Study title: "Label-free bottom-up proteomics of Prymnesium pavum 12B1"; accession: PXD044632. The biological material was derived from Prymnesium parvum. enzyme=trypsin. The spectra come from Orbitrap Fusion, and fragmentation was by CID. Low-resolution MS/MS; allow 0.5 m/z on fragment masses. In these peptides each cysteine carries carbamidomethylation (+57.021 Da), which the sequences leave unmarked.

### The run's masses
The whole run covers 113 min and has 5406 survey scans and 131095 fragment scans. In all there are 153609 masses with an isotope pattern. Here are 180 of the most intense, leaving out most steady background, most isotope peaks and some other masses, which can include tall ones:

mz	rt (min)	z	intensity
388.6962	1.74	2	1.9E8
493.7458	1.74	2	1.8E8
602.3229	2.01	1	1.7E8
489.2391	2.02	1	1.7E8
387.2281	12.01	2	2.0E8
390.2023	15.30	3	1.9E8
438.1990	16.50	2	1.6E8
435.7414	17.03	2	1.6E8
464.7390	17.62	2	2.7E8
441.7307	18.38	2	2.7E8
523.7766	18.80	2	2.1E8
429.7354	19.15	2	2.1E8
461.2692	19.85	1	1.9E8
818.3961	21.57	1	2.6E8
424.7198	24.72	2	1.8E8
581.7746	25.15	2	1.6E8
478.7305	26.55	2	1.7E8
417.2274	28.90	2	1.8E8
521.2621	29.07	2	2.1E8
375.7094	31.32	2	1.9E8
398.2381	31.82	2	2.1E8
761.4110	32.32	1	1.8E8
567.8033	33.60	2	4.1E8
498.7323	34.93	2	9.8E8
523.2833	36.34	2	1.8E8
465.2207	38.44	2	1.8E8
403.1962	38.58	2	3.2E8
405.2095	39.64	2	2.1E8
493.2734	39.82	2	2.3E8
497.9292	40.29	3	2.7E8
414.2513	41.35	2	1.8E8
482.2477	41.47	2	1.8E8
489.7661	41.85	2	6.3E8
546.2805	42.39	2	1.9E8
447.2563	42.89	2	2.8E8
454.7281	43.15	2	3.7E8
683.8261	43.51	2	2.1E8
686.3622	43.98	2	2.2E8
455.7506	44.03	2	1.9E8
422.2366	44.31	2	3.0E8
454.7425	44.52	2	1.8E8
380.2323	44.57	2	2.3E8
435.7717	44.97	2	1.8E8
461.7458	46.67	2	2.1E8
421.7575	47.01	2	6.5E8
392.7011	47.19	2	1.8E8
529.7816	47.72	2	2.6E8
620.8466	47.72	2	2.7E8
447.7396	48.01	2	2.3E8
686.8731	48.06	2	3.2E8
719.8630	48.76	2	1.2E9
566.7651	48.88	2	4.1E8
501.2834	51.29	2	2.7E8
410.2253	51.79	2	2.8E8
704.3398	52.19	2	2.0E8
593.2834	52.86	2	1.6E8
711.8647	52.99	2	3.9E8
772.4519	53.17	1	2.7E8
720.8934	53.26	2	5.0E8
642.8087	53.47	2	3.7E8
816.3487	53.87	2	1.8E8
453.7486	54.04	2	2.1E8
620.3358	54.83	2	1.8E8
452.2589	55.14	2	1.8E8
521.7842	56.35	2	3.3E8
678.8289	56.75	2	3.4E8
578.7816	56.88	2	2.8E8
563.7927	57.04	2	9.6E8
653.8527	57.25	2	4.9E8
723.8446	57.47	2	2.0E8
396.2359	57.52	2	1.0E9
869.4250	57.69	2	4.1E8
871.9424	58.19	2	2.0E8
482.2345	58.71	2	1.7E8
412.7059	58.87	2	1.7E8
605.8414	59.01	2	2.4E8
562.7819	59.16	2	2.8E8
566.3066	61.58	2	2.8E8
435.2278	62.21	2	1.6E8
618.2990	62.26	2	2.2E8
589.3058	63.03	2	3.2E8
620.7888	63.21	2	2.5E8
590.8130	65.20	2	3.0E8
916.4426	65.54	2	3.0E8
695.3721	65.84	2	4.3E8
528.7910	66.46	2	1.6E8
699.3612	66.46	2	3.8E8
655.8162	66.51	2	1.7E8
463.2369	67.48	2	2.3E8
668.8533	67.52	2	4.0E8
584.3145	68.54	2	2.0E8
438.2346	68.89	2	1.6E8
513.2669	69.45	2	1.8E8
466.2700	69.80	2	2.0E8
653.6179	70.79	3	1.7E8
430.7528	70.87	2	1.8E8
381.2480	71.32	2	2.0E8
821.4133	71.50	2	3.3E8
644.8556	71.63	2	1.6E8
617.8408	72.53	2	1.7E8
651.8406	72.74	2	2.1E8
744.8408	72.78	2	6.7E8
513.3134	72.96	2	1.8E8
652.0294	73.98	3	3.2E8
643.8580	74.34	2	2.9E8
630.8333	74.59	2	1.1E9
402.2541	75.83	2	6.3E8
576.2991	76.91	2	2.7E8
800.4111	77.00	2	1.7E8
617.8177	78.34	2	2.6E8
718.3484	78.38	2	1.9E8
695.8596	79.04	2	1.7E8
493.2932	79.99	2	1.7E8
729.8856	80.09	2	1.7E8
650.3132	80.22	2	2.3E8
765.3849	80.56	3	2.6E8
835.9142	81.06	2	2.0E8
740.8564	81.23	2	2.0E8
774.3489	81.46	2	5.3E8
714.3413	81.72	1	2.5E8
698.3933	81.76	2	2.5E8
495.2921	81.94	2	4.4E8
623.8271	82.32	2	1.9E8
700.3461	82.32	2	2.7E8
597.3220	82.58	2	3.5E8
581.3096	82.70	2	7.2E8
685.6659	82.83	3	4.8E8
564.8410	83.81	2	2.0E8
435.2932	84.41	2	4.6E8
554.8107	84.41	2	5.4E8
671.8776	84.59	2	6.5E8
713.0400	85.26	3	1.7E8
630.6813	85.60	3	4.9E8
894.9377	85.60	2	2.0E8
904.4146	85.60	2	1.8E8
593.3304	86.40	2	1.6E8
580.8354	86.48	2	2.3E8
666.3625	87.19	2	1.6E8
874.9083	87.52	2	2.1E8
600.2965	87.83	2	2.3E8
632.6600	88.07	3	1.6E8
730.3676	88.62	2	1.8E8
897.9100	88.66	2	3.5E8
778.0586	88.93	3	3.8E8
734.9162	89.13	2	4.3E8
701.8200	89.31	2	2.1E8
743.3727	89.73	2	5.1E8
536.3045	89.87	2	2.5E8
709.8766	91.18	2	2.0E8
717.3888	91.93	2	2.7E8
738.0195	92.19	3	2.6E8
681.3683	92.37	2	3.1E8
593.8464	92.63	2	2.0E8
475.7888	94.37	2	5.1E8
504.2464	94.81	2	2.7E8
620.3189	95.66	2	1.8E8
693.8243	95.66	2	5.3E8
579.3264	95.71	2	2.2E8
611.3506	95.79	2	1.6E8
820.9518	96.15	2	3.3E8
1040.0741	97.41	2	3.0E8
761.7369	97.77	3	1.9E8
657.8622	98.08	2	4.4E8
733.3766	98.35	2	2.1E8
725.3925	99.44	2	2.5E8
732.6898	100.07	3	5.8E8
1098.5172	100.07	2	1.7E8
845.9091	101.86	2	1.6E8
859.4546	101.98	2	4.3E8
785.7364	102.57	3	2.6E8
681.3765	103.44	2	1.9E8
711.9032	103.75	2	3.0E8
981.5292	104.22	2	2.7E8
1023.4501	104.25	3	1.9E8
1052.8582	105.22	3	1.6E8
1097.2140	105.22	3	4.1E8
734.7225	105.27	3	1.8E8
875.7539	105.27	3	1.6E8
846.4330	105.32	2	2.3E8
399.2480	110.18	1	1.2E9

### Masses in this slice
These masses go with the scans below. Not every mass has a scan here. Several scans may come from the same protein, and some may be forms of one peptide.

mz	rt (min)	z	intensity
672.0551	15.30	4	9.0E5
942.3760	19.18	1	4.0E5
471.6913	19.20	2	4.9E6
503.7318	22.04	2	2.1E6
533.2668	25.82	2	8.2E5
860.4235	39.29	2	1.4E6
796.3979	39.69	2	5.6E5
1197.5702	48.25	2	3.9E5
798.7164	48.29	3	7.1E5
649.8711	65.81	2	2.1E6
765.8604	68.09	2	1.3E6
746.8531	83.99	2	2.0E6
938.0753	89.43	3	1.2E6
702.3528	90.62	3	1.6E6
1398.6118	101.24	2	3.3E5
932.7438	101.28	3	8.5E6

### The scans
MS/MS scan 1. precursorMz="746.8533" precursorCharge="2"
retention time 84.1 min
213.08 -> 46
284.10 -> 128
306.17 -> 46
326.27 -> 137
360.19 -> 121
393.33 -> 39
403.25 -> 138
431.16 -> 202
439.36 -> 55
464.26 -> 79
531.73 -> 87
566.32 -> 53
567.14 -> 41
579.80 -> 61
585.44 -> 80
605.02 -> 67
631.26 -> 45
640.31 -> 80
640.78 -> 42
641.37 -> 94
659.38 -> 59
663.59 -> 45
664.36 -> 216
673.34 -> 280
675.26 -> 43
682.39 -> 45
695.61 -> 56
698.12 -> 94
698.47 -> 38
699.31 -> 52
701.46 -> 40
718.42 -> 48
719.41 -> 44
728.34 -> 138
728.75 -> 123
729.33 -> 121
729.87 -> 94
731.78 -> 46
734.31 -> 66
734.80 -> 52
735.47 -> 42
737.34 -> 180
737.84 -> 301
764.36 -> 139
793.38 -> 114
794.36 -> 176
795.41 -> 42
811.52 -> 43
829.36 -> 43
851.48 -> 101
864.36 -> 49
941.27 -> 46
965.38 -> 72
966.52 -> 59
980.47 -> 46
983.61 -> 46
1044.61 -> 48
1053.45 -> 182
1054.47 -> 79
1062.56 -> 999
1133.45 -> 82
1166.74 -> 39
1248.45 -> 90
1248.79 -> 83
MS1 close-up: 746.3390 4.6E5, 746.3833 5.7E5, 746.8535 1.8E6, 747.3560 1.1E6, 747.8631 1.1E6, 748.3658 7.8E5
Possible peptides:
- FPDAPTAEAEAFAR - 99%
Explained peaks:
213.08 -> 46 ?
284.10 -> 128 ?
306.17 -> 46 ?
326.27 -> 137 ?
360.19 -> 121 b3
393.33 -> 39 y3
403.25 -> 138 a4
431.16 -> 202 b4
439.36 -> 55 ?
464.26 -> 79 y4
531.73 -> 87 y10(2+)
566.32 -> 53 ?
567.14 -> 41 ?
579.80 -> 61 ?
585.44 -> 80 ?
605.02 -> 67 ?
631.26 -> 45 ?
640.31 -> 80 ?
640.78 -> 42 ?
641.37 -> 94 ?
659.38 -> 59 ?
663.59 -> 45 ?
664.36 -> 216 y6
673.34 -> 280 y13(2+)
675.26 -> 43 ?
682.39 -> 45 b7-H2O
695.61 -> 56 ?
698.12 -> 94 ?
698.47 -> 38 ?
699.31 -> 52 ?
701.46 -> 40 ?
718.42 -> 48 ?
719.41 -> 44 ?
728.34 -> 138 ?
728.75 -> 123 ?
729.33 -> 121 ?
729.87 -> 94 ?
731.78 -> 46 ?
734.31 -> 66 ?
734.80 -> 52 ?
735.47 -> 42 ?
737.34 -> 180 ?
737.84 -> 301 precursor-H2O(2+)
764.36 -> 139 ?
793.38 -> 114 y7
794.36 -> 176 ?
795.41 -> 42 ?
811.52 -> 43 ?
829.36 -> 43 b8
851.48 -> 101 ?
864.36 -> 49 y8
941.27 -> 46 ?
965.38 -> 72 y9
966.52 -> 59 ?
980.47 -> 46 ?
983.61 -> 46 ?
1044.61 -> 48 y10-H2O
1053.45 -> 182 ?
1054.47 -> 79 ?
1062.56 -> 999 y10
1133.45 -> 82 y11
1166.74 -> 39 ?
1248.45 -> 90 y12
1248.79 -> 83 ?

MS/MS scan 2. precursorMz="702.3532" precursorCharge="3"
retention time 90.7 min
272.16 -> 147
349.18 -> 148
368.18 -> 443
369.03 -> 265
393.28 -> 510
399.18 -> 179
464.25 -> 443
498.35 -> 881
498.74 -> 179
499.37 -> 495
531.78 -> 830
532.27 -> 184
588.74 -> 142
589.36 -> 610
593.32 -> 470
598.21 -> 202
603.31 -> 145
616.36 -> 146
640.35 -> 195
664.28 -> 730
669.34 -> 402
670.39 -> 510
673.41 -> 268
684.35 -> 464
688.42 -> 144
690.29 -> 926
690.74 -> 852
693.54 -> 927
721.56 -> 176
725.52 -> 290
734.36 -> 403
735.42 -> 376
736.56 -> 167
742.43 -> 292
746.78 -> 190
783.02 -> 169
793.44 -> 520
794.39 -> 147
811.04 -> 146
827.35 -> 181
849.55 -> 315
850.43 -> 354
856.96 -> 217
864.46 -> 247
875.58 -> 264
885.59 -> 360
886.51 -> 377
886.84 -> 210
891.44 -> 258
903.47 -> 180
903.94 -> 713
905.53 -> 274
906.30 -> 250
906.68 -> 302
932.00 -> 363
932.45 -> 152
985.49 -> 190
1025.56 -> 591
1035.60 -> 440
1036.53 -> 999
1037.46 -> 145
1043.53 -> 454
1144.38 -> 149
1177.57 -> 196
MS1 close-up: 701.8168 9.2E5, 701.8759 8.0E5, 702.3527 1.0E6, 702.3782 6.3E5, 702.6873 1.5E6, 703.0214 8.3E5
Against scan 1, this peptide measures about 612.35 Da heavier. The peaks in common include that scan's y3, y4, y6, y7, y8, y10(2+) and y13(2+). Moved by the same mass: scan 1's b4 to 1043.53 (b9 here).
Possible peptides:
- ELIEKFPDAPTAEAEAFAR - 99%
Explained peaks:
272.16 -> 147 ?
349.18 -> 148 ?
368.18 -> 443 ?
369.03 -> 265 ?
393.28 -> 510 y3
399.18 -> 179 ?
464.25 -> 443 y4
498.35 -> 881 ?
498.74 -> 179 ?
499.37 -> 495 ?
531.78 -> 830 y10(2+)
532.27 -> 184 ?
588.74 -> 142 ?
589.36 -> 610 ?
593.32 -> 470 y5
598.21 -> 202 ?
603.31 -> 145 ?
616.36 -> 146 ?
640.35 -> 195 ?
664.28 -> 730 y6
669.34 -> 402 ?
670.39 -> 510 ?
673.41 -> 268 y13(2+)
684.35 -> 464 ?
688.42 -> 144 ?
690.29 -> 926 ?
690.74 -> 852 ?
693.54 -> 927 ?
721.56 -> 176 b13(2+)
725.52 -> 290 ?
734.36 -> 403 ?
735.42 -> 376 ?
736.56 -> 167 ?
742.43 -> 292 b6-H2O
746.78 -> 190 y14(2+)
783.02 -> 169 ?
793.44 -> 520 y7
794.39 -> 147 y7 iso1
811.04 -> 146 y15(2+)
827.35 -> 181 ?
849.55 -> 315 ?
850.43 -> 354 ?
856.96 -> 217 b16(2+)
864.46 -> 247 y8
875.58 -> 264 y16(2+)
885.59 -> 360 ?
886.51 -> 377 ?
886.84 -> 210 ?
891.44 -> 258 ?
903.47 -> 180 ?
903.94 -> 713 ?
905.53 -> 274 ?
906.30 -> 250 ?
906.68 -> 302 ?
932.00 -> 363 y17(2+)
932.45 -> 152 ?
985.49 -> 190 ?
1025.56 -> 591 ?
1035.60 -> 440 ?
1036.53 -> 999 ?
1037.46 -> 145 ?
1043.53 -> 454 b9
1144.38 -> 149 ?
1177.57 -> 196 ?

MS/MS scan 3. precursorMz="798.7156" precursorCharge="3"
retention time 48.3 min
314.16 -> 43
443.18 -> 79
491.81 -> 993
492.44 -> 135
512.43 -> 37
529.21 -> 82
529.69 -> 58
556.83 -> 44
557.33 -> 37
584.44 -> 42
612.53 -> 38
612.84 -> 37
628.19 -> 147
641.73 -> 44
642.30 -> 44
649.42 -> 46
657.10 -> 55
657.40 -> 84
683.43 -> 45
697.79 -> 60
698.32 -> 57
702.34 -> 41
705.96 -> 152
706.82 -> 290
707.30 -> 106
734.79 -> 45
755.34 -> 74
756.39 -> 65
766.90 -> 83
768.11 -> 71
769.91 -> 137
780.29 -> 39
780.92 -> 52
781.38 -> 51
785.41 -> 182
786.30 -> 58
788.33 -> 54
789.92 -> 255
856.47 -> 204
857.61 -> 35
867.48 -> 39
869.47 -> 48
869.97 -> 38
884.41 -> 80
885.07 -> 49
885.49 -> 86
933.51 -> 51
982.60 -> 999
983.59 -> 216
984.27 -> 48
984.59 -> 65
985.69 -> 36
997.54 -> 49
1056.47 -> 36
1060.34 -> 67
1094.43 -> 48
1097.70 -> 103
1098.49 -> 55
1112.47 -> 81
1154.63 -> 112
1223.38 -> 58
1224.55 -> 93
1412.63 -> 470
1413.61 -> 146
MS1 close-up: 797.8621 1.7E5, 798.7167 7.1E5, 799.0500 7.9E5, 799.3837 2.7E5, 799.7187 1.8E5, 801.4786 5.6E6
Possible peptides:
- GQQSQQQAQQQGDPPPMTAIQK - 99%
Explained peaks:
314.16 -> 43 b3
443.18 -> 79 ?
491.81 -> 993 y9(2+)
492.44 -> 135 ?
512.43 -> 37 ?
529.21 -> 82 b5
529.69 -> 58 ?
556.83 -> 44 ?
557.33 -> 37 ?
584.44 -> 42 ?
612.53 -> 38 ?
612.84 -> 37 ?
628.19 -> 147 ?
641.73 -> 44 ?
642.30 -> 44 ?
649.42 -> 46 b12(2+)
657.10 -> 55 ?
657.40 -> 84 b6
683.43 -> 45 ?
697.79 -> 60 ?
698.32 -> 57 ?
702.34 -> 41 ?
705.96 -> 152 y13(2+)
706.82 -> 290 b13(2+)
707.30 -> 106 ?
734.79 -> 45 ?
755.34 -> 74 b14(2+)
756.39 -> 65 ?
766.90 -> 83 ?
768.11 -> 71 ?
769.91 -> 137 y14(2+)
780.29 -> 39 ?
780.92 -> 52 ?
781.38 -> 51 ?
785.41 -> 182 b7
786.30 -> 58 b7 iso1
788.33 -> 54 ?
789.92 -> 255 ?
856.47 -> 204 b8
857.61 -> 35 b8 iso1
867.48 -> 39 y8-H2O
869.47 -> 48 y16(2+)
869.97 -> 38 ?
884.41 -> 80 ?
885.07 -> 49 ?
885.49 -> 86 y8
933.51 -> 51 y17(2+)
982.60 -> 999 y9
983.59 -> 216 y9 iso1
984.27 -> 48 ?
984.59 -> 65 ?
985.69 -> 36 ?
997.54 -> 49 y18(2+)
1056.47 -> 36 ?
1060.34 -> 67 ?
1094.43 -> 48 ?
1097.70 -> 103 y10
1098.49 -> 55 ?
1112.47 -> 81 b10
1154.63 -> 112 y11
1223.38 -> 58 ?
1224.55 -> 93 ?
1412.63 -> 470 b13
1413.61 -> 146 b13 iso1

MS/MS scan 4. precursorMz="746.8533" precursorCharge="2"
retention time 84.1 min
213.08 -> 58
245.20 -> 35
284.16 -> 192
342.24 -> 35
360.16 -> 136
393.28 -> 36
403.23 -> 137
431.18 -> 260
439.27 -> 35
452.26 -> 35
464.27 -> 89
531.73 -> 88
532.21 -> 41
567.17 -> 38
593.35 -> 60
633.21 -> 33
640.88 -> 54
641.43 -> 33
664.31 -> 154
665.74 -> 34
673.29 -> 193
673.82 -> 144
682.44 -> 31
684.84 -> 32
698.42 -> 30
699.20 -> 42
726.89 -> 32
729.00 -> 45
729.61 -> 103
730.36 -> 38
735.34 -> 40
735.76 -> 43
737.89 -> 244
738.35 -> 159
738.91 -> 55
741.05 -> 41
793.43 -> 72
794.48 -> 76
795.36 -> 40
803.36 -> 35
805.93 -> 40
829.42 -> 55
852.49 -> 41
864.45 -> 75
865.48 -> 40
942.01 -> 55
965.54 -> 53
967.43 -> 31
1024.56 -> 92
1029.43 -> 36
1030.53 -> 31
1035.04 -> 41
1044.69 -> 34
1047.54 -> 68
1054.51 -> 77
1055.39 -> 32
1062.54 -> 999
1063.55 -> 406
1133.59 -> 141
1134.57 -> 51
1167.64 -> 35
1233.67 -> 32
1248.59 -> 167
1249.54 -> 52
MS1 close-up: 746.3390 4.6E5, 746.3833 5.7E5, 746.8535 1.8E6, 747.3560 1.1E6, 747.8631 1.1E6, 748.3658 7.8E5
The same precursor as scan 1 and at about the same time. The peaks in common include scan 1's y7, y8, y9, y10, y10(2+), y11, y12 and y13(2+).
Possible peptides:
- FPDAPTAEAEAFAR - 99%
Explained peaks:
213.08 -> 58 ?
245.20 -> 35 b2
284.16 -> 192 ?
342.24 -> 35 b3-H2O
360.16 -> 136 b3
393.28 -> 36 y3
403.23 -> 137 a4
431.18 -> 260 b4
439.27 -> 35 ?
452.26 -> 35 ?
464.27 -> 89 y4
531.73 -> 88 y10(2+)
532.21 -> 41 ?
567.17 -> 38 ?
593.35 -> 60 y5
633.21 -> 33 ?
640.88 -> 54 ?
641.43 -> 33 ?
664.31 -> 154 y6
665.74 -> 34 ?
673.29 -> 193 y13(2+)
673.82 -> 144 ?
682.44 -> 31 b7-H2O
684.84 -> 32 ?
698.42 -> 30 ?
699.20 -> 42 ?
726.89 -> 32 ?
729.00 -> 45 ?
729.61 -> 103 ?
730.36 -> 38 ?
735.34 -> 40 ?
735.76 -> 43 ?
737.89 -> 244 precursor-H2O(2+)
738.35 -> 159 ?
738.91 -> 55 ?
741.05 -> 41 ?
793.43 -> 72 y7
794.48 -> 76 ?
795.36 -> 40 ?
803.36 -> 35 ?
805.93 -> 40 ?
829.42 -> 55 b8
852.49 -> 41 ?
864.45 -> 75 y8
865.48 -> 40 y8 iso1
942.01 -> 55 ?
965.54 -> 53 y9
967.43 -> 31 ?
1024.56 -> 92 ?
1029.43 -> 36 b10
1030.53 -> 31 ?
1035.04 -> 41 ?
1044.69 -> 34 ?
1047.54 -> 68 ?
1054.51 -> 77 ?
1055.39 -> 32 ?
1062.54 -> 999 y10
1063.55 -> 406 y10 iso1
1133.59 -> 141 y11
1134.57 -> 51 y11 iso1
1167.64 -> 35 ?
1233.67 -> 32 ?
1248.59 -> 167 y12
1249.54 -> 52 y12 iso1

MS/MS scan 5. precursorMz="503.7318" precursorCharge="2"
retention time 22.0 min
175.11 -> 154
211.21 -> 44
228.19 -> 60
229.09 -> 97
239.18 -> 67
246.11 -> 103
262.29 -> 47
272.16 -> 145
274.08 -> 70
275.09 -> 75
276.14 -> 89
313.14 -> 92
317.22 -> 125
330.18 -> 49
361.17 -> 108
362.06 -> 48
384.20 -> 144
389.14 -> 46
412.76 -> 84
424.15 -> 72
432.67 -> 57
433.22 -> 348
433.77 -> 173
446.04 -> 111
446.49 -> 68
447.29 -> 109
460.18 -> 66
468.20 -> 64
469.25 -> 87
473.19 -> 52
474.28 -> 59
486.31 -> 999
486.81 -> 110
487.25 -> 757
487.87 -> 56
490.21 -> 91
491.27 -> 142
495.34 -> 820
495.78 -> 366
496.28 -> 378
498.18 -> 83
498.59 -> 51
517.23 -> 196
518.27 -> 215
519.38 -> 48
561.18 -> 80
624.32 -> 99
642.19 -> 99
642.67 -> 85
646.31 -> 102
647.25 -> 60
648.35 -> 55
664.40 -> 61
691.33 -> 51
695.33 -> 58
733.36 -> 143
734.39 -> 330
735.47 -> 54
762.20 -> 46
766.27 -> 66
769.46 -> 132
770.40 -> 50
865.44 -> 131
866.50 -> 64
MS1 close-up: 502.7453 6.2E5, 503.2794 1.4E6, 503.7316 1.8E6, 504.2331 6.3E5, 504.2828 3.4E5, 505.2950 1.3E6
Possible peptides:
- AAMSEAEAAR - 99%
Explained peaks:
175.11 -> 154 y1
211.21 -> 44 ?
228.19 -> 60 y2-H2O
229.09 -> 97 y2-NH3
239.18 -> 67 ?
246.11 -> 103 y2 or a3
262.29 -> 47 ?
272.16 -> 145 ?
274.08 -> 70 b3
275.09 -> 75 ?
276.14 -> 89 ?
313.14 -> 92 ?
317.22 -> 125 y3
330.18 -> 49 ?
361.17 -> 108 b4
362.06 -> 48 ?
384.20 -> 144 ?
389.14 -> 46 ?
412.76 -> 84 ?
424.15 -> 72 ?
432.67 -> 57 y8(2+)
433.22 -> 348 ?
433.77 -> 173 ?
446.04 -> 111 ?
446.49 -> 68 ?
447.29 -> 109 ?
460.18 -> 66 ?
468.20 -> 64 y9(2+)
469.25 -> 87 ?
473.19 -> 52 ?
474.28 -> 59 ?
486.31 -> 999 ?
486.81 -> 110 ?
487.25 -> 757 ?
487.87 -> 56 ?
490.21 -> 91 b5
491.27 -> 142 ?
495.34 -> 820 ?
495.78 -> 366 ?
496.28 -> 378 ?
498.18 -> 83 ?
498.59 -> 51 ?
517.23 -> 196 y5
518.27 -> 215 ?
519.38 -> 48 ?
561.18 -> 80 b6
624.32 -> 99 ?
642.19 -> 99 ?
642.67 -> 85 ?
646.31 -> 102 y6
647.25 -> 60 ?
648.35 -> 55 ?
664.40 -> 61 ?
691.33 -> 51 ?
695.33 -> 58 ?
733.36 -> 143 y7
734.39 -> 330 ?
735.47 -> 54 ?
762.20 -> 46 ?
766.27 -> 66 ?
769.46 -> 132 ?
770.40 -> 50 ?
865.44 -> 131 ?
866.50 -> 64 ?

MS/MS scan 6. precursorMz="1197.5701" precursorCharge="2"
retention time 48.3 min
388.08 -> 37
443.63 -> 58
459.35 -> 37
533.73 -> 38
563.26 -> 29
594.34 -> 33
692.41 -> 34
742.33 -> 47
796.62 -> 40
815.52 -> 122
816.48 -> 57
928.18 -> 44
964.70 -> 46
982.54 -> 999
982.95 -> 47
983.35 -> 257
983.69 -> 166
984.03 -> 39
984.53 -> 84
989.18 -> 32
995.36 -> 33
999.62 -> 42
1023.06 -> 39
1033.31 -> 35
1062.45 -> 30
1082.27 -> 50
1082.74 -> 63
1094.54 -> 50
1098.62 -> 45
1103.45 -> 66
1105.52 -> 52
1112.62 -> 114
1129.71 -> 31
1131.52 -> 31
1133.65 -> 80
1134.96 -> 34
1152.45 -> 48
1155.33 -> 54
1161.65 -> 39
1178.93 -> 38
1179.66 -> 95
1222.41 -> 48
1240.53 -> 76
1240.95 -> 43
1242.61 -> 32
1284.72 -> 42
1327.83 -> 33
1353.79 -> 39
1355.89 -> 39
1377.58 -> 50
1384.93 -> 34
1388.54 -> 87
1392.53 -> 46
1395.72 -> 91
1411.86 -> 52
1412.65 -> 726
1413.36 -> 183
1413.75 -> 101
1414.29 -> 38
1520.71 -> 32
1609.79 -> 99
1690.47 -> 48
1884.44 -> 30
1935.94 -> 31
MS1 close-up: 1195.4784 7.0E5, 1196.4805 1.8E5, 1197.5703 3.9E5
Same neutral mass as scan 3, at another charge and at about the same time. Recurring here: that scan's b10, b13 and y9.
Possible peptides:
- GQQSQQQAQQQGDPPPMTAIQK - 90%
Explained peaks:
388.08 -> 37 ?
443.63 -> 58 ?
459.35 -> 37 y4
533.73 -> 38 ?
563.26 -> 29 ?
594.34 -> 33 ?
692.41 -> 34 ?
742.33 -> 47 ?
796.62 -> 40 ?
815.52 -> 122 ?
816.48 -> 57 ?
928.18 -> 44 ?
964.70 -> 46 ?
982.54 -> 999 y9
982.95 -> 47 ?
983.35 -> 257 ?
983.69 -> 166 ?
984.03 -> 39 ?
984.53 -> 84 ?
989.18 -> 32 ?
995.36 -> 33 ?
999.62 -> 42 ?
1023.06 -> 39 ?
1033.31 -> 35 ?
1062.45 -> 30 ?
1082.27 -> 50 ?
1082.74 -> 63 ?
1094.54 -> 50 b10-H2O
1098.62 -> 45 ?
1103.45 -> 66 ?
1105.52 -> 52 ?
1112.62 -> 114 b10
1129.71 -> 31 ?
1131.52 -> 31 ?
1133.65 -> 80 ?
1134.96 -> 34 ?
1152.45 -> 48 ?
1155.33 -> 54 ?
1161.65 -> 39 ?
1178.93 -> 38 ?
1179.66 -> 95 ?
1222.41 -> 48 ?
1240.53 -> 76 b11
1240.95 -> 43 ?
1242.61 -> 32 ?
1284.72 -> 42 ?
1327.83 -> 33 ?
1353.79 -> 39 ?
1355.89 -> 39 ?
1377.58 -> 50 ?
1384.93 -> 34 ?
1388.54 -> 87 ?
1392.53 -> 46 ?
1395.72 -> 91 b13-NH3
1411.86 -> 52 ?
1412.65 -> 726 b13
1413.36 -> 183 ?
1413.75 -> 101 ?
1414.29 -> 38 ?
1520.71 -> 32 y14-H2O
1609.79 -> 99 y15
1690.47 -> 48 ?
1884.44 -> 30 ?
1935.94 -> 31 b18

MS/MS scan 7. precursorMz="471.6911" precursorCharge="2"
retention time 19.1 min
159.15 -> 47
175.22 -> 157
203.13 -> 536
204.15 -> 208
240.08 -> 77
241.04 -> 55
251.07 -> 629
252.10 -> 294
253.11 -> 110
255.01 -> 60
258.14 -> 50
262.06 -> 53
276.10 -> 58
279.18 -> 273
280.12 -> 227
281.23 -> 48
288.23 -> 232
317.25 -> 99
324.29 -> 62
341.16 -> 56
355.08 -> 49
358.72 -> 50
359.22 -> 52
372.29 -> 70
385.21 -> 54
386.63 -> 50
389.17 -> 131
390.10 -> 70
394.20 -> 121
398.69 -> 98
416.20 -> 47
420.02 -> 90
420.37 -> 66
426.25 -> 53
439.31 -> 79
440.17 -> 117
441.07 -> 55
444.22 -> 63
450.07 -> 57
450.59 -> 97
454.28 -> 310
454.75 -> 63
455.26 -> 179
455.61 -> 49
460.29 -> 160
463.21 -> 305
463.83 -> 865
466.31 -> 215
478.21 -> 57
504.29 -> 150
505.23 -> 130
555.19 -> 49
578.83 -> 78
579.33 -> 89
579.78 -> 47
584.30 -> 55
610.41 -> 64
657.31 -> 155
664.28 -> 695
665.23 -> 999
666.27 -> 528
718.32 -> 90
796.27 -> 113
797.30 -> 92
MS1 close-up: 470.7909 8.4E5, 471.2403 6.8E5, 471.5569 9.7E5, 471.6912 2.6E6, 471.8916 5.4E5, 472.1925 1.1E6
Possible peptides:
- FMCDQGGK - 99%
Explained peaks:
159.15 -> 47 ?
175.22 -> 157 ?
203.13 -> 536 ?
204.15 -> 208 y2
240.08 -> 77 ?
241.04 -> 55 ?
251.07 -> 629 a2
252.10 -> 294 ?
253.11 -> 110 ?
255.01 -> 60 ?
258.14 -> 50 ?
262.06 -> 53 ?
276.10 -> 58 ?
279.18 -> 273 b2
280.12 -> 227 ?
281.23 -> 48 ?
288.23 -> 232 ?
317.25 -> 99 ?
324.29 -> 62 ?
341.16 -> 56 ?
355.08 -> 49 ?
358.72 -> 50 ?
359.22 -> 52 ?
372.29 -> 70 y4-NH3
385.21 -> 54 ?
386.63 -> 50 ?
389.17 -> 131 y4
390.10 -> 70 ?
394.20 -> 121 ?
398.69 -> 98 ?
416.20 -> 47 ?
420.02 -> 90 ?
420.37 -> 66 ?
426.25 -> 53 ?
439.31 -> 79 ?
440.17 -> 117 ?
441.07 -> 55 ?
444.22 -> 63 ?
450.07 -> 57 ?
450.59 -> 97 ?
454.28 -> 310 ?
454.75 -> 63 ?
455.26 -> 179 ?
455.61 -> 49 ?
460.29 -> 160 ?
463.21 -> 305 ?
463.83 -> 865 ?
466.31 -> 215 ?
478.21 -> 57 ?
504.29 -> 150 y5
505.23 -> 130 ?
555.19 -> 49 ?
578.83 -> 78 ?
579.33 -> 89 ?
579.78 -> 47 ?
584.30 -> 55 ?
610.41 -> 64 ?
657.31 -> 155 ?
664.28 -> 695 y6
665.23 -> 999 b5-NH3
666.27 -> 528 b5-NH3 iso1
718.32 -> 90 ?
796.27 -> 113 b7
797.30 -> 92 ?

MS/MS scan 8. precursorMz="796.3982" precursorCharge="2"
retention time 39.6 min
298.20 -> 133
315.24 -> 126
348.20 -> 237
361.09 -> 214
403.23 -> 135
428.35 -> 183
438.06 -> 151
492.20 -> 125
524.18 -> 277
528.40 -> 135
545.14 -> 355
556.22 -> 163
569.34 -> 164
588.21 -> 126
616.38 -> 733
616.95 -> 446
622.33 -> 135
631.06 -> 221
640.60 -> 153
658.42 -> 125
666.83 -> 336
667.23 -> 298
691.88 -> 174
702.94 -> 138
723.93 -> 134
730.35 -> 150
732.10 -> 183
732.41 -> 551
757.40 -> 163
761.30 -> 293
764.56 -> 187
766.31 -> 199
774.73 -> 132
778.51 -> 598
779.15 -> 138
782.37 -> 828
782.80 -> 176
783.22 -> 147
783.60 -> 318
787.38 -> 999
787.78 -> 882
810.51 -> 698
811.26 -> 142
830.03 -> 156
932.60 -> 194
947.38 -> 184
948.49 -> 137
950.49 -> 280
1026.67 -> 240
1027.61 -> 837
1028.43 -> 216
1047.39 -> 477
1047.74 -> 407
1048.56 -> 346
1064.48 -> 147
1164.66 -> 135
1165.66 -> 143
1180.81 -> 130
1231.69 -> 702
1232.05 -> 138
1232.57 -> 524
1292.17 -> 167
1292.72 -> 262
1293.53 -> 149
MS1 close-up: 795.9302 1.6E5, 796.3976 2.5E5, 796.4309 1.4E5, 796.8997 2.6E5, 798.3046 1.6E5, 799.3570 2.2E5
Possible peptides:
- STATPSPPAPEQKPSP - 99%
Explained peaks:
298.20 -> 133 ?
315.24 -> 126 ?
348.20 -> 237 ?
361.09 -> 214 b4
403.23 -> 135 ?
428.35 -> 183 y4
438.06 -> 151 ?
492.20 -> 125 ?
524.18 -> 277 ?
528.40 -> 135 ?
545.14 -> 355 b6
556.22 -> 163 y5
569.34 -> 164 ?
588.21 -> 126 ?
616.38 -> 733 y12(2+)
616.95 -> 446 ?
622.33 -> 135 ?
631.06 -> 221 ?
640.60 -> 153 ?
658.42 -> 125 ?
666.83 -> 336 y13(2+)
667.23 -> 298 ?
691.88 -> 174 ?
702.94 -> 138 ?
723.93 -> 134 ?
730.35 -> 150 ?
732.10 -> 183 ?
732.41 -> 551 ?
757.40 -> 163 ?
761.30 -> 293 ?
764.56 -> 187 ?
766.31 -> 199 ?
774.73 -> 132 ?
778.51 -> 598 ?
779.15 -> 138 ?
782.37 -> 828 y7
782.80 -> 176 ?
783.22 -> 147 ?
783.60 -> 318 ?
787.38 -> 999 precursor-H2O(2+)
787.78 -> 882 ?
810.51 -> 698 b9
811.26 -> 142 ?
830.03 -> 156 ?
932.60 -> 194 y9-H2O
947.38 -> 184 ?
948.49 -> 137 ?
950.49 -> 280 y9
1026.67 -> 240 ?
1027.61 -> 837 ?
1028.43 -> 216 ?
1047.39 -> 477 y10
1047.74 -> 407 ?
1048.56 -> 346 ?
1064.48 -> 147 ?
1164.66 -> 135 b12
1165.66 -> 143 ?
1180.81 -> 130 ?
1231.69 -> 702 y12
1232.05 -> 138 ?
1232.57 -> 524 ?
1292.17 -> 167 ?
1292.72 -> 262 b13
1293.53 -> 149 b13 iso1

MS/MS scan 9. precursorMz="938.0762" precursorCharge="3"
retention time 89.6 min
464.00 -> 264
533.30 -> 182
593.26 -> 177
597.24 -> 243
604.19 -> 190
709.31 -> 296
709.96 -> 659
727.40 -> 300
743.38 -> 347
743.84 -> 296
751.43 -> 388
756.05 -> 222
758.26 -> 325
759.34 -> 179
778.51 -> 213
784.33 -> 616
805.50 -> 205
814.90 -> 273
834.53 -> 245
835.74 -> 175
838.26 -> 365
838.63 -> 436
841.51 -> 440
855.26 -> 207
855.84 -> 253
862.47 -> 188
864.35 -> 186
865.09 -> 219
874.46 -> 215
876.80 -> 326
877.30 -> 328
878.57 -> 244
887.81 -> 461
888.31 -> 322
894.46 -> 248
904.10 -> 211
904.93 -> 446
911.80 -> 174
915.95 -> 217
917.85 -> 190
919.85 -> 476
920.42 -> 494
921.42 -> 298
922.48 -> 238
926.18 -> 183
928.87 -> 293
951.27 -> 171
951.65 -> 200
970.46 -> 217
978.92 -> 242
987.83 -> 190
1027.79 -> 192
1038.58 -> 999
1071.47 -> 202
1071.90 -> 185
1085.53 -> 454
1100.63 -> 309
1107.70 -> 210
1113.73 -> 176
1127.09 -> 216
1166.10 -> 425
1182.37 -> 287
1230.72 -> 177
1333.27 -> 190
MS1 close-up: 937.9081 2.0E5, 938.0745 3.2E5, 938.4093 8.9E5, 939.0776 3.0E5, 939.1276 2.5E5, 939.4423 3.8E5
Possible peptides:
- AFHVSESPDDPTGDGDFSLSSAEGM(ox)LK - 99%
Explained peaks:
464.00 -> 264 ?
533.30 -> 182 ?
593.26 -> 177 y5
597.24 -> 243 ?
604.19 -> 190 ?
709.31 -> 296 ?
709.96 -> 659 ?
727.40 -> 300 ?
743.38 -> 347 ?
743.84 -> 296 ?
751.43 -> 388 y7
756.05 -> 222 ?
758.26 -> 325 b7
759.34 -> 179 b7 iso1
778.51 -> 213 ?
784.33 -> 616 ?
805.50 -> 205 b16-H2O(2+)
814.90 -> 273 ?
834.53 -> 245 ?
835.74 -> 175 ?
838.26 -> 365 ?
838.63 -> 436 y8
841.51 -> 440 ?
855.26 -> 207 ?
855.84 -> 253 ?
862.47 -> 188 ?
864.35 -> 186 y17(2+)
865.09 -> 219 ?
874.46 -> 215 ?
876.80 -> 326 ?
877.30 -> 328 ?
878.57 -> 244 ?
887.81 -> 461 b17(2+)
888.31 -> 322 ?
894.46 -> 248 ?
904.10 -> 211 ?
904.93 -> 446 ?
911.80 -> 174 ?
915.95 -> 217 ?
917.85 -> 190 ?
919.85 -> 476 ?
920.42 -> 494 ?
921.42 -> 298 ?
922.48 -> 238 ?
926.18 -> 183 ?
928.87 -> 293 ?
951.27 -> 171 ?
951.65 -> 200 y9
970.46 -> 217 b9
978.92 -> 242 ?
987.83 -> 190 b19(2+)
1027.79 -> 192 ?
1038.58 -> 999 y10
1071.47 -> 202 y21(2+)
1071.90 -> 185 ?
1085.53 -> 454 b10
1100.63 -> 309 ?
1107.70 -> 210 ?
1113.73 -> 176 ?
1127.09 -> 216 ?
1166.10 -> 425 b23-H2O(2+)
1182.37 -> 287 b11
1230.72 -> 177 ?
1333.27 -> 190 ?

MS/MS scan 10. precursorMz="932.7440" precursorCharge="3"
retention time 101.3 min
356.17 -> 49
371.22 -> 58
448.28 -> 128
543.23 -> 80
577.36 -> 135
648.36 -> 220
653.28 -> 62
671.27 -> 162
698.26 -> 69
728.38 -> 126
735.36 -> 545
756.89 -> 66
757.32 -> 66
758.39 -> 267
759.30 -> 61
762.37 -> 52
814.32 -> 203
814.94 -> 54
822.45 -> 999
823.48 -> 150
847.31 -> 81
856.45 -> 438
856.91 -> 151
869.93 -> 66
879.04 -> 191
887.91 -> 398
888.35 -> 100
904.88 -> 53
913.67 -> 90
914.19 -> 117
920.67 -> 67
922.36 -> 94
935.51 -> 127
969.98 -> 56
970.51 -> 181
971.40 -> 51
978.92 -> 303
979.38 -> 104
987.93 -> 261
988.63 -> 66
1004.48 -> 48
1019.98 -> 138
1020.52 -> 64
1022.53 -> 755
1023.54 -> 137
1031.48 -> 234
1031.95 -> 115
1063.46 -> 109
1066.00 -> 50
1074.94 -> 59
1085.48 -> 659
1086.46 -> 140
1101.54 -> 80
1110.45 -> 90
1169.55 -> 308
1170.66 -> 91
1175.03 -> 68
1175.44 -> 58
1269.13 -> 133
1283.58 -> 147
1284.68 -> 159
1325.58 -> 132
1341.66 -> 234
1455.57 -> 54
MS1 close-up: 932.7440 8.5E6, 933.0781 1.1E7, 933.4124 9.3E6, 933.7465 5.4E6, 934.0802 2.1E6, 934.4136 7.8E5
Against scan 9, the neutral mass is about 16.00 Da lighter. Recurring here: that scan's b7, b9, b10, b17(2+) and b19(2+). Moved by the same mass: that scan's y5 to 577.36, y7 to 735.36, y8 to 822.45, y9 to 935.51, y10 to 1022.53.
Possible peptides:
- AFHVSESPDDPTGDGDFSLSSAEGMLK - 99%
Explained peaks:
356.17 -> 49 b3
371.22 -> 58 ?
448.28 -> 128 y4
543.23 -> 80 b10(2+)
577.36 -> 135 y5
648.36 -> 220 y6
653.28 -> 62 b6-H2O
671.27 -> 162 ?
698.26 -> 69 ?
728.38 -> 126 b14(2+)
735.36 -> 545 y7
756.89 -> 66 b15(2+)
757.32 -> 66 ?
758.39 -> 267 b7
759.30 -> 61 b7 iso1
762.37 -> 52 ?
814.32 -> 203 b16(2+)
814.94 -> 54 ?
822.45 -> 999 y8
823.48 -> 150 y8 iso1
847.31 -> 81 ?
856.45 -> 438 y17(2+)
856.91 -> 151 ?
869.93 -> 66 ?
879.04 -> 191 b17-H2O(2+)
887.91 -> 398 b17(2+)
888.35 -> 100 ?
904.88 -> 53 y18-H2O(2+)
913.67 -> 90 ?
914.19 -> 117 y18(2+)
920.67 -> 67 ?
922.36 -> 94 b18-H2O(2+)
935.51 -> 127 y9
969.98 -> 56 ?
970.51 -> 181 b9
971.40 -> 51 ?
978.92 -> 303 b19-H2O(2+)
979.38 -> 104 ?
987.93 -> 261 b19(2+)
988.63 -> 66 ?
1004.48 -> 48 y10-H2O
1019.98 -> 138 y20(2+)
1020.52 -> 64 ?
1022.53 -> 755 y10
1023.54 -> 137 y10 iso1
1031.48 -> 234 b20(2+)
1031.95 -> 115 ?
1063.46 -> 109 y21(2+)
1066.00 -> 50 b21-H2O(2+)
1074.94 -> 59 b21(2+)
1085.48 -> 659 b10
1086.46 -> 140 b10 iso1
1101.54 -> 80 b22-H2O(2+)
1110.45 -> 90 b22(2+)
1169.55 -> 308 y11
1170.66 -> 91 y11 iso1
1175.03 -> 68 b23(2+)
1175.44 -> 58 ?
1269.13 -> 133 b25(2+)
1283.58 -> 147 b12
1284.68 -> 159 y12
1325.58 -> 132 b26(2+)
1341.66 -> 234 y13
1455.57 -> 54 b14

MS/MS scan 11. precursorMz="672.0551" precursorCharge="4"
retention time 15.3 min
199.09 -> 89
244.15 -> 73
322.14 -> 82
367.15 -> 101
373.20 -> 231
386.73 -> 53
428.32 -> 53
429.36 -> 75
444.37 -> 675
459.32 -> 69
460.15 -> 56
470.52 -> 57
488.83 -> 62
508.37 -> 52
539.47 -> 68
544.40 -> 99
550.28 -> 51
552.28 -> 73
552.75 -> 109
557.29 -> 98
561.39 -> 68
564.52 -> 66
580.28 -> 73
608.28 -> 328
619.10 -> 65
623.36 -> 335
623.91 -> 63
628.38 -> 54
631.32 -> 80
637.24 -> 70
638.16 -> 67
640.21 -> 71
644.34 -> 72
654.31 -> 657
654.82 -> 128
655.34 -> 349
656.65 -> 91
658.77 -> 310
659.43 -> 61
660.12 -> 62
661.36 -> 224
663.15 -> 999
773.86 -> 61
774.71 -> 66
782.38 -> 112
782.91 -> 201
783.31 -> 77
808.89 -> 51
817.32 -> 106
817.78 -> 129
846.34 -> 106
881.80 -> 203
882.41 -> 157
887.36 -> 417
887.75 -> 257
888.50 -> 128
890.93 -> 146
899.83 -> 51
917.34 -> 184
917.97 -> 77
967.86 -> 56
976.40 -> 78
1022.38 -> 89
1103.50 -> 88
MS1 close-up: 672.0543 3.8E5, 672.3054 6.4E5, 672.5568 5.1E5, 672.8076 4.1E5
Possible peptides:
- EASKPHTTAAQDDTESEPESDSKPK - 99%
Explained peaks:
199.09 -> 89 ?
244.15 -> 73 y2
322.14 -> 82 ?
367.15 -> 101 ?
373.20 -> 231 ?
386.73 -> 53 ?
428.32 -> 53 ?
429.36 -> 75 ?
444.37 -> 675 y8(2+)
459.32 -> 69 y4
460.15 -> 56 ?
470.52 -> 57 ?
488.83 -> 62 ?
508.37 -> 52 ?
539.47 -> 68 ?
544.40 -> 99 ?
550.28 -> 51 ?
552.28 -> 73 y10(2+)
552.75 -> 109 ?
557.29 -> 98 y5-NH3 or b16(3+)
561.39 -> 68 ?
564.52 -> 66 ?
580.28 -> 73 ?
608.28 -> 328 ?
619.10 -> 65 ?
623.36 -> 335 ?
623.91 -> 63 ?
628.38 -> 54 ?
631.32 -> 80 ?
637.24 -> 70 ?
638.16 -> 67 ?
640.21 -> 71 ?
644.34 -> 72 y6-NH3
654.31 -> 657 ?
654.82 -> 128 ?
655.34 -> 349 ?
656.65 -> 91 ?
658.77 -> 310 ?
659.43 -> 61 ?
660.12 -> 62 ?
661.36 -> 224 y6
663.15 -> 999 ?
773.86 -> 61 ?
774.71 -> 66 ?
782.38 -> 112 y14(2+)
782.91 -> 201 ?
783.31 -> 77 ?
808.89 -> 51 ?
817.32 -> 106 ?
817.78 -> 129 ?
846.34 -> 106 y15(2+)
881.80 -> 203 y16(2+)
882.41 -> 157 ?
887.36 -> 417 y8
887.75 -> 257 ?
888.50 -> 128 ?
890.93 -> 146 b17-H2O(2+)
899.83 -> 51 b17(2+)
917.34 -> 184 y17(2+)
917.97 -> 77 ?
967.86 -> 56 y18(2+)
976.40 -> 78 b10-H2O
1022.38 -> 89 ?
1103.50 -> 88 y10

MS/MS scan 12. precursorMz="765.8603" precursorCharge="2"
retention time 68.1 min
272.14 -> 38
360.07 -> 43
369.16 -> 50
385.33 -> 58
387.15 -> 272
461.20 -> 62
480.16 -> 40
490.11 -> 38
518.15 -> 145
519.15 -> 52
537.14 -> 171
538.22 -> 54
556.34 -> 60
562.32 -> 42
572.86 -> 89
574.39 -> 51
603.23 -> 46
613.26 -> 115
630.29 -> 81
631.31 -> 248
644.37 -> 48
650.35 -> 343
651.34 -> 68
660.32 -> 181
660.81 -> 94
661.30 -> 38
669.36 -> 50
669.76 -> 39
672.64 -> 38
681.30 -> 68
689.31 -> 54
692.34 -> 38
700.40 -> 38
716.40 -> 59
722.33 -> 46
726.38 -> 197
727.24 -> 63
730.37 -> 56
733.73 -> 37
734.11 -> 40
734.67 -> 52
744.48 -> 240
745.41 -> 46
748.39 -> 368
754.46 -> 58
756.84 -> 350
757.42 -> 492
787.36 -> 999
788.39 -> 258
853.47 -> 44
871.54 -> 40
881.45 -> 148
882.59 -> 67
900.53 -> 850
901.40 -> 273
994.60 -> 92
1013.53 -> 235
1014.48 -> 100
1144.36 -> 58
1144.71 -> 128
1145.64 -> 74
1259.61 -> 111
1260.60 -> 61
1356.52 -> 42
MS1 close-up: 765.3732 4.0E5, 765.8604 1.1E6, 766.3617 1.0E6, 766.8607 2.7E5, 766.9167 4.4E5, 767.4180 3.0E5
Possible peptides: none found

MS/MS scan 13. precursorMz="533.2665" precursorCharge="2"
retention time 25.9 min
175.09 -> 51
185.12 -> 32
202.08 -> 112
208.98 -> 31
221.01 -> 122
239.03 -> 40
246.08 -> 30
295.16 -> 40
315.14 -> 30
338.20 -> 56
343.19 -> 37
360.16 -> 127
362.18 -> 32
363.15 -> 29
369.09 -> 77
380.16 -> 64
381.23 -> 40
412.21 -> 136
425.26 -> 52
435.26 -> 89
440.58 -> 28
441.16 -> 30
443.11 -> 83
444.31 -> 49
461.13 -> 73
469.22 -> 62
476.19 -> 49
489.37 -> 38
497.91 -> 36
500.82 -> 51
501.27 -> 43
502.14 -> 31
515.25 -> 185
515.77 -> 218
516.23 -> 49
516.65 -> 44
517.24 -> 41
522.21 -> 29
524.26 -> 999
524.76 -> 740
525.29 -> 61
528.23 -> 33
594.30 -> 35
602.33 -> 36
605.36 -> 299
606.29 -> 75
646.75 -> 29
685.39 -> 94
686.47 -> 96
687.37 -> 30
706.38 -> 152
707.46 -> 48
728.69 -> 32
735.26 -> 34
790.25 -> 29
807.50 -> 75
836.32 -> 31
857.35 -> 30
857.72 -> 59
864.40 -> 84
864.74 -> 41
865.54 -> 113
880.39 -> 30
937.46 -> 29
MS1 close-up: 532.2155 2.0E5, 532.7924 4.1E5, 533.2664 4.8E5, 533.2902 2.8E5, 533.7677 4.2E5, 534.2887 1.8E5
Possible peptides:
- NSGTTPAVYR - 99%
Explained peaks:
175.09 -> 51 y1
185.12 -> 32 b2-NH3
202.08 -> 112 b2
208.98 -> 31 ?
221.01 -> 122 ?
239.03 -> 40 ?
246.08 -> 30 ?
295.16 -> 40 ?
315.14 -> 30 ?
338.20 -> 56 y2
343.19 -> 37 b4-NH3
360.16 -> 127 b4
362.18 -> 32 ?
363.15 -> 29 ?
369.09 -> 77 ?
380.16 -> 64 ?
381.23 -> 40 ?
412.21 -> 136 ?
425.26 -> 52 ?
435.26 -> 89 ?
440.58 -> 28 ?
441.16 -> 30 ?
443.11 -> 83 b5-H2O
444.31 -> 49 ?
461.13 -> 73 b5
469.22 -> 62 ?
476.19 -> 49 ?
489.37 -> 38 ?
497.91 -> 36 ?
500.82 -> 51 ?
501.27 -> 43 ?
502.14 -> 31 ?
515.25 -> 185 ?
515.77 -> 218 ?
516.23 -> 49 ?
516.65 -> 44 ?
517.24 -> 41 ?
522.21 -> 29 ?
524.26 -> 999 precursor-H2O(2+)
524.76 -> 740 ?
525.29 -> 61 ?
528.23 -> 33 ?
594.30 -> 35 ?
602.33 -> 36 ?
605.36 -> 299 y5
606.29 -> 75 y5 iso1
646.75 -> 29 ?
685.39 -> 94 ?
686.47 -> 96 ?
687.37 -> 30 ?
706.38 -> 152 y6
707.46 -> 48 y6 iso1
728.69 -> 32 ?
735.26 -> 34 ?
790.25 -> 29 ?
807.50 -> 75 y7
836.32 -> 31 ?
857.35 -> 30 ?
857.72 -> 59 ?
864.40 -> 84 y8
864.74 -> 41 ?
865.54 -> 113 ?
880.39 -> 30 ?
937.46 -> 29 ?

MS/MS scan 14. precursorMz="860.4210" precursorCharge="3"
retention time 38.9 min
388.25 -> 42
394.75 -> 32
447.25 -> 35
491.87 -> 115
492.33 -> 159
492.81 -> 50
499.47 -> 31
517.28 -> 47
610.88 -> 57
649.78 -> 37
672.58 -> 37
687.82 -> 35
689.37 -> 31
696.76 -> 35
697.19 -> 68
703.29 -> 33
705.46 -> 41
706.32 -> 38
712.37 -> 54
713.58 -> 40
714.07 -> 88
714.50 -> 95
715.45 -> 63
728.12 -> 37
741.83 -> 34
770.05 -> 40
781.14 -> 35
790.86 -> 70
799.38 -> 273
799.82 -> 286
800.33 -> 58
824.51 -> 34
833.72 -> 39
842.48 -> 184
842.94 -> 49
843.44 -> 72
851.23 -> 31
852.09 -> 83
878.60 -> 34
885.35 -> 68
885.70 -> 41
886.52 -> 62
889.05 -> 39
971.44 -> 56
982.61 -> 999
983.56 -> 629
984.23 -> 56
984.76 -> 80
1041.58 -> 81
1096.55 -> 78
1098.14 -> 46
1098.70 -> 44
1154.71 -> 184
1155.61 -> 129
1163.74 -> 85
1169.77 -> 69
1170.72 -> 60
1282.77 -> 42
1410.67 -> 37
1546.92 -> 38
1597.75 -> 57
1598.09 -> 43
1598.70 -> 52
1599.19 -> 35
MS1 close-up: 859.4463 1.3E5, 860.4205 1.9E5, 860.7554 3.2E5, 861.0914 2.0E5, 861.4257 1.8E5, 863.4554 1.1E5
Against scan 3, the neutral mass is about 185.12 Da heavier. The peaks in common include that scan's y8, y9, y9(2+), y11 and y14(2+). Moved by the same mass, divided by the ion's charge: scan 3's b3 to 499.47 (b5 here), b5 to 714.50 (b7 here), b6 to 842.48 (b8 here), b8 to 1041.58 (b10 here), b12(2+) to 741.83 (b14(2+) here).
Possible peptides:
- GKGQQSQQQAQQQGDPPPMTAIQK - 99%
Explained peaks:
388.25 -> 42 y3
394.75 -> 32 ?
447.25 -> 35 ?
491.87 -> 115 y9(2+)
492.33 -> 159 ?
492.81 -> 50 ?
499.47 -> 31 b5
517.28 -> 47 ?
610.88 -> 57 ?
649.78 -> 37 ?
672.58 -> 37 ?
687.82 -> 35 ?
689.37 -> 31 ?
696.76 -> 35 ?
697.19 -> 68 ?
703.29 -> 33 ?
705.46 -> 41 ?
706.32 -> 38 ?
712.37 -> 54 ?
713.58 -> 40 ?
714.07 -> 88 ?
714.50 -> 95 b7
715.45 -> 63 ?
728.12 -> 37 ?
741.83 -> 34 b14(2+)
770.05 -> 40 y14(2+)
781.14 -> 35 ?
790.86 -> 70 ?
799.38 -> 273 ?
799.82 -> 286 b15(2+)
800.33 -> 58 ?
824.51 -> 34 b8-H2O
833.72 -> 39 ?
842.48 -> 184 b8
842.94 -> 49 ?
843.44 -> 72 ?
851.23 -> 31 ?
852.09 -> 83 ?
878.60 -> 34 ?
885.35 -> 68 ?
885.70 -> 41 y8
886.52 -> 62 ?
889.05 -> 39 ?
971.44 -> 56 ?
982.61 -> 999 y9
983.56 -> 629 y9 iso1
984.23 -> 56 ?
984.76 -> 80 ?
1041.58 -> 81 b10
1096.55 -> 78 ?
1098.14 -> 46 ?
1098.70 -> 44 ?
1154.71 -> 184 y11
1155.61 -> 129 y11 iso1
1163.74 -> 85 ?
1169.77 -> 69 ?
1170.72 -> 60 ?
1282.77 -> 42 y12
1410.67 -> 37 y13
1546.92 -> 38 ?
1597.75 -> 57 b15
1598.09 -> 43 ?
1598.70 -> 52 ?
1599.19 -> 35 ?

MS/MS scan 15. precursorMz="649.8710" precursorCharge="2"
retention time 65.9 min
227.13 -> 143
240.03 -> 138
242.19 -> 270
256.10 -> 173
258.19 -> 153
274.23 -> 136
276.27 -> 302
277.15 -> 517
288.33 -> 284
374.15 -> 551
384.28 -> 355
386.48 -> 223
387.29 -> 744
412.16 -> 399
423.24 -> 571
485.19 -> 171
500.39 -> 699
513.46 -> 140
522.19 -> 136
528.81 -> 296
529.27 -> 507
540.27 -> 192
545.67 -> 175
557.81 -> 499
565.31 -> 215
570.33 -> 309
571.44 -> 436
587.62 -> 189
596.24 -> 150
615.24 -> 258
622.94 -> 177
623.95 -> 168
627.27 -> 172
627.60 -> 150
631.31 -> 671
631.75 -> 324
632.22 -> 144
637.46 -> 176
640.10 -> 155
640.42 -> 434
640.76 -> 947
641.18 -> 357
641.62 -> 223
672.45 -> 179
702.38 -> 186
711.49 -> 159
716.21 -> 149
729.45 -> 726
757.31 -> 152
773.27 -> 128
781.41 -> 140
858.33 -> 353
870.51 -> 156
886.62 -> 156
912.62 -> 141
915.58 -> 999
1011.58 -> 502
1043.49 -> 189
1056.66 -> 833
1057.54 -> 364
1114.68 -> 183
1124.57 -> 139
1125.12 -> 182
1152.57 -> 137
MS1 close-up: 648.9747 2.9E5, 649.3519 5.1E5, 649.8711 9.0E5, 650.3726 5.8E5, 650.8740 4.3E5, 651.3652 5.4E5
Possible peptides:
- ALAQGEGTALVIR - 99%
Explained peaks:
227.13 -> 143 ?
240.03 -> 138 ?
242.19 -> 270 ?
256.10 -> 173 b3
258.19 -> 153 ?
274.23 -> 136 ?
276.27 -> 302 ?
277.15 -> 517 ?
288.33 -> 284 y2
374.15 -> 551 ?
384.28 -> 355 b4
386.48 -> 223 ?
387.29 -> 744 y3
412.16 -> 399 ?
423.24 -> 571 b5-H2O
485.19 -> 171 ?
500.39 -> 699 y4
513.46 -> 140 ?
522.19 -> 136 ?
528.81 -> 296 ?
529.27 -> 507 ?
540.27 -> 192 ?
545.67 -> 175 ?
557.81 -> 499 y11(2+)
565.31 -> 215 ?
570.33 -> 309 b6
571.44 -> 436 y5
587.62 -> 189 ?
596.24 -> 150 ?
615.24 -> 258 ?
622.94 -> 177 ?
623.95 -> 168 ?
627.27 -> 172 b7
627.60 -> 150 ?
631.31 -> 671 ?
631.75 -> 324 ?
632.22 -> 144 ?
637.46 -> 176 ?
640.10 -> 155 ?
640.42 -> 434 ?
640.76 -> 947 precursor-H2O(2+)
641.18 -> 357 ?
641.62 -> 223 ?
672.45 -> 179 y6
702.38 -> 186 ?
711.49 -> 159 y7-H2O
716.21 -> 149 ?
729.45 -> 726 y7
757.31 -> 152 ?
773.27 -> 128 ?
781.41 -> 140 b9-H2O
858.33 -> 353 ?
870.51 -> 156 ?
886.62 -> 156 ?
912.62 -> 141 b10
915.58 -> 999 y9
1011.58 -> 502 b11
1043.49 -> 189 y10
1056.66 -> 833 ?
1057.54 -> 364 ?
1114.68 -> 183 y11
1124.57 -> 139 b12
1125.12 -> 182 ?
1152.57 -> 137 ?

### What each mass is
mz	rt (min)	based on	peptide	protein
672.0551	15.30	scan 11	EASKPHTTAAQDDTESEPESDSKPK	Eukaryotic peptide chain release factor GTP-binding subunit (A0AB34IKF1)
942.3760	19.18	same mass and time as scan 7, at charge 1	FMCDQGGK	Redoxin domain-containing protein (A0AB34JEZ0)
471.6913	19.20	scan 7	FMCDQGGK	Redoxin domain-containing protein (A0AB34JEZ0)
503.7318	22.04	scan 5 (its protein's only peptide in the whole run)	AAMSEAEAAR	Calmodulin (A0AB34JDT0) (rests on one peptide)
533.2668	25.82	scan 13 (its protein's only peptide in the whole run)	NSGTTPAVYR	Uncharacterized protein (A0AB34JL94) (rests on one peptide)
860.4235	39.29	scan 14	GKGQQSQQQAQQQGDPPPMTAIQK	Eukaryotic peptide chain release factor GTP-binding subunit (A0AB34IKF1)
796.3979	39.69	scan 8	STATPSPPAPEQKPSP	Uncharacterized protein (A0AB34JND3)
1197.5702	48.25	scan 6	GQQSQQQAQQQGDPPPMTAIQK	Eukaryotic peptide chain release factor GTP-binding subunit (A0AB34IKF1)
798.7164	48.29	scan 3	GQQSQQQAQQQGDPPPMTAIQK	Eukaryotic peptide chain release factor GTP-binding subunit (A0AB34IKF1)
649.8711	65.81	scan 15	ALAQGEGTALVIR	Uncharacterized protein (A0AB34JND3)
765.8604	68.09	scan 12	unlabelled	-
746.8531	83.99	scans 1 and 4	FPDAPTAEAEAFAR	Transmembrane protein 242 (A0AB34JBF5)
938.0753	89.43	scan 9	AFHVSESPDDPTGDGDFSLSSAEGM(ox)LK	Redoxin domain-containing protein (A0AB34JEZ0)
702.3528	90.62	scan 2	ELIEKFPDAPTAEAEAFAR	Transmembrane protein 242 (A0AB34JBF5)
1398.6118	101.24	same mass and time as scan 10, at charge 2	AFHVSESPDDPTGDGDFSLSSAEGMLK	Redoxin domain-containing protein (A0AB34JEZ0)
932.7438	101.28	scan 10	AFHVSESPDDPTGDGDFSLSSAEGMLK	Redoxin domain-containing protein (A0AB34JEZ0)

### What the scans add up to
- Scans 1, 2 and 4: 2 peptides of Transmembrane protein 242 (AB1Y20_002569, A0AB34JBF5). These scans cover residues 52-70 of its 190 residues.
- Scans 3, 6, 11 and 14: 3 peptides of Eukaryotic peptide chain release factor GTP-binding subunit (AB1Y20_011655, A0AB34IKF1). These scans cover residues 163-186 and 323-347 of its 791 residues.
- Scans 7, 9 and 10: 2 peptides of Redoxin domain-containing protein (AB1Y20_023304, A0AB34JEZ0). These scans cover residues 105-112 and 149-175 of its 177 residues.
- Scans 8 and 15: 2 peptides of Uncharacterized protein (AB1Y20_018452, A0AB34JND3). These scans cover residues 63-75 and 294-309 of its 309 residues.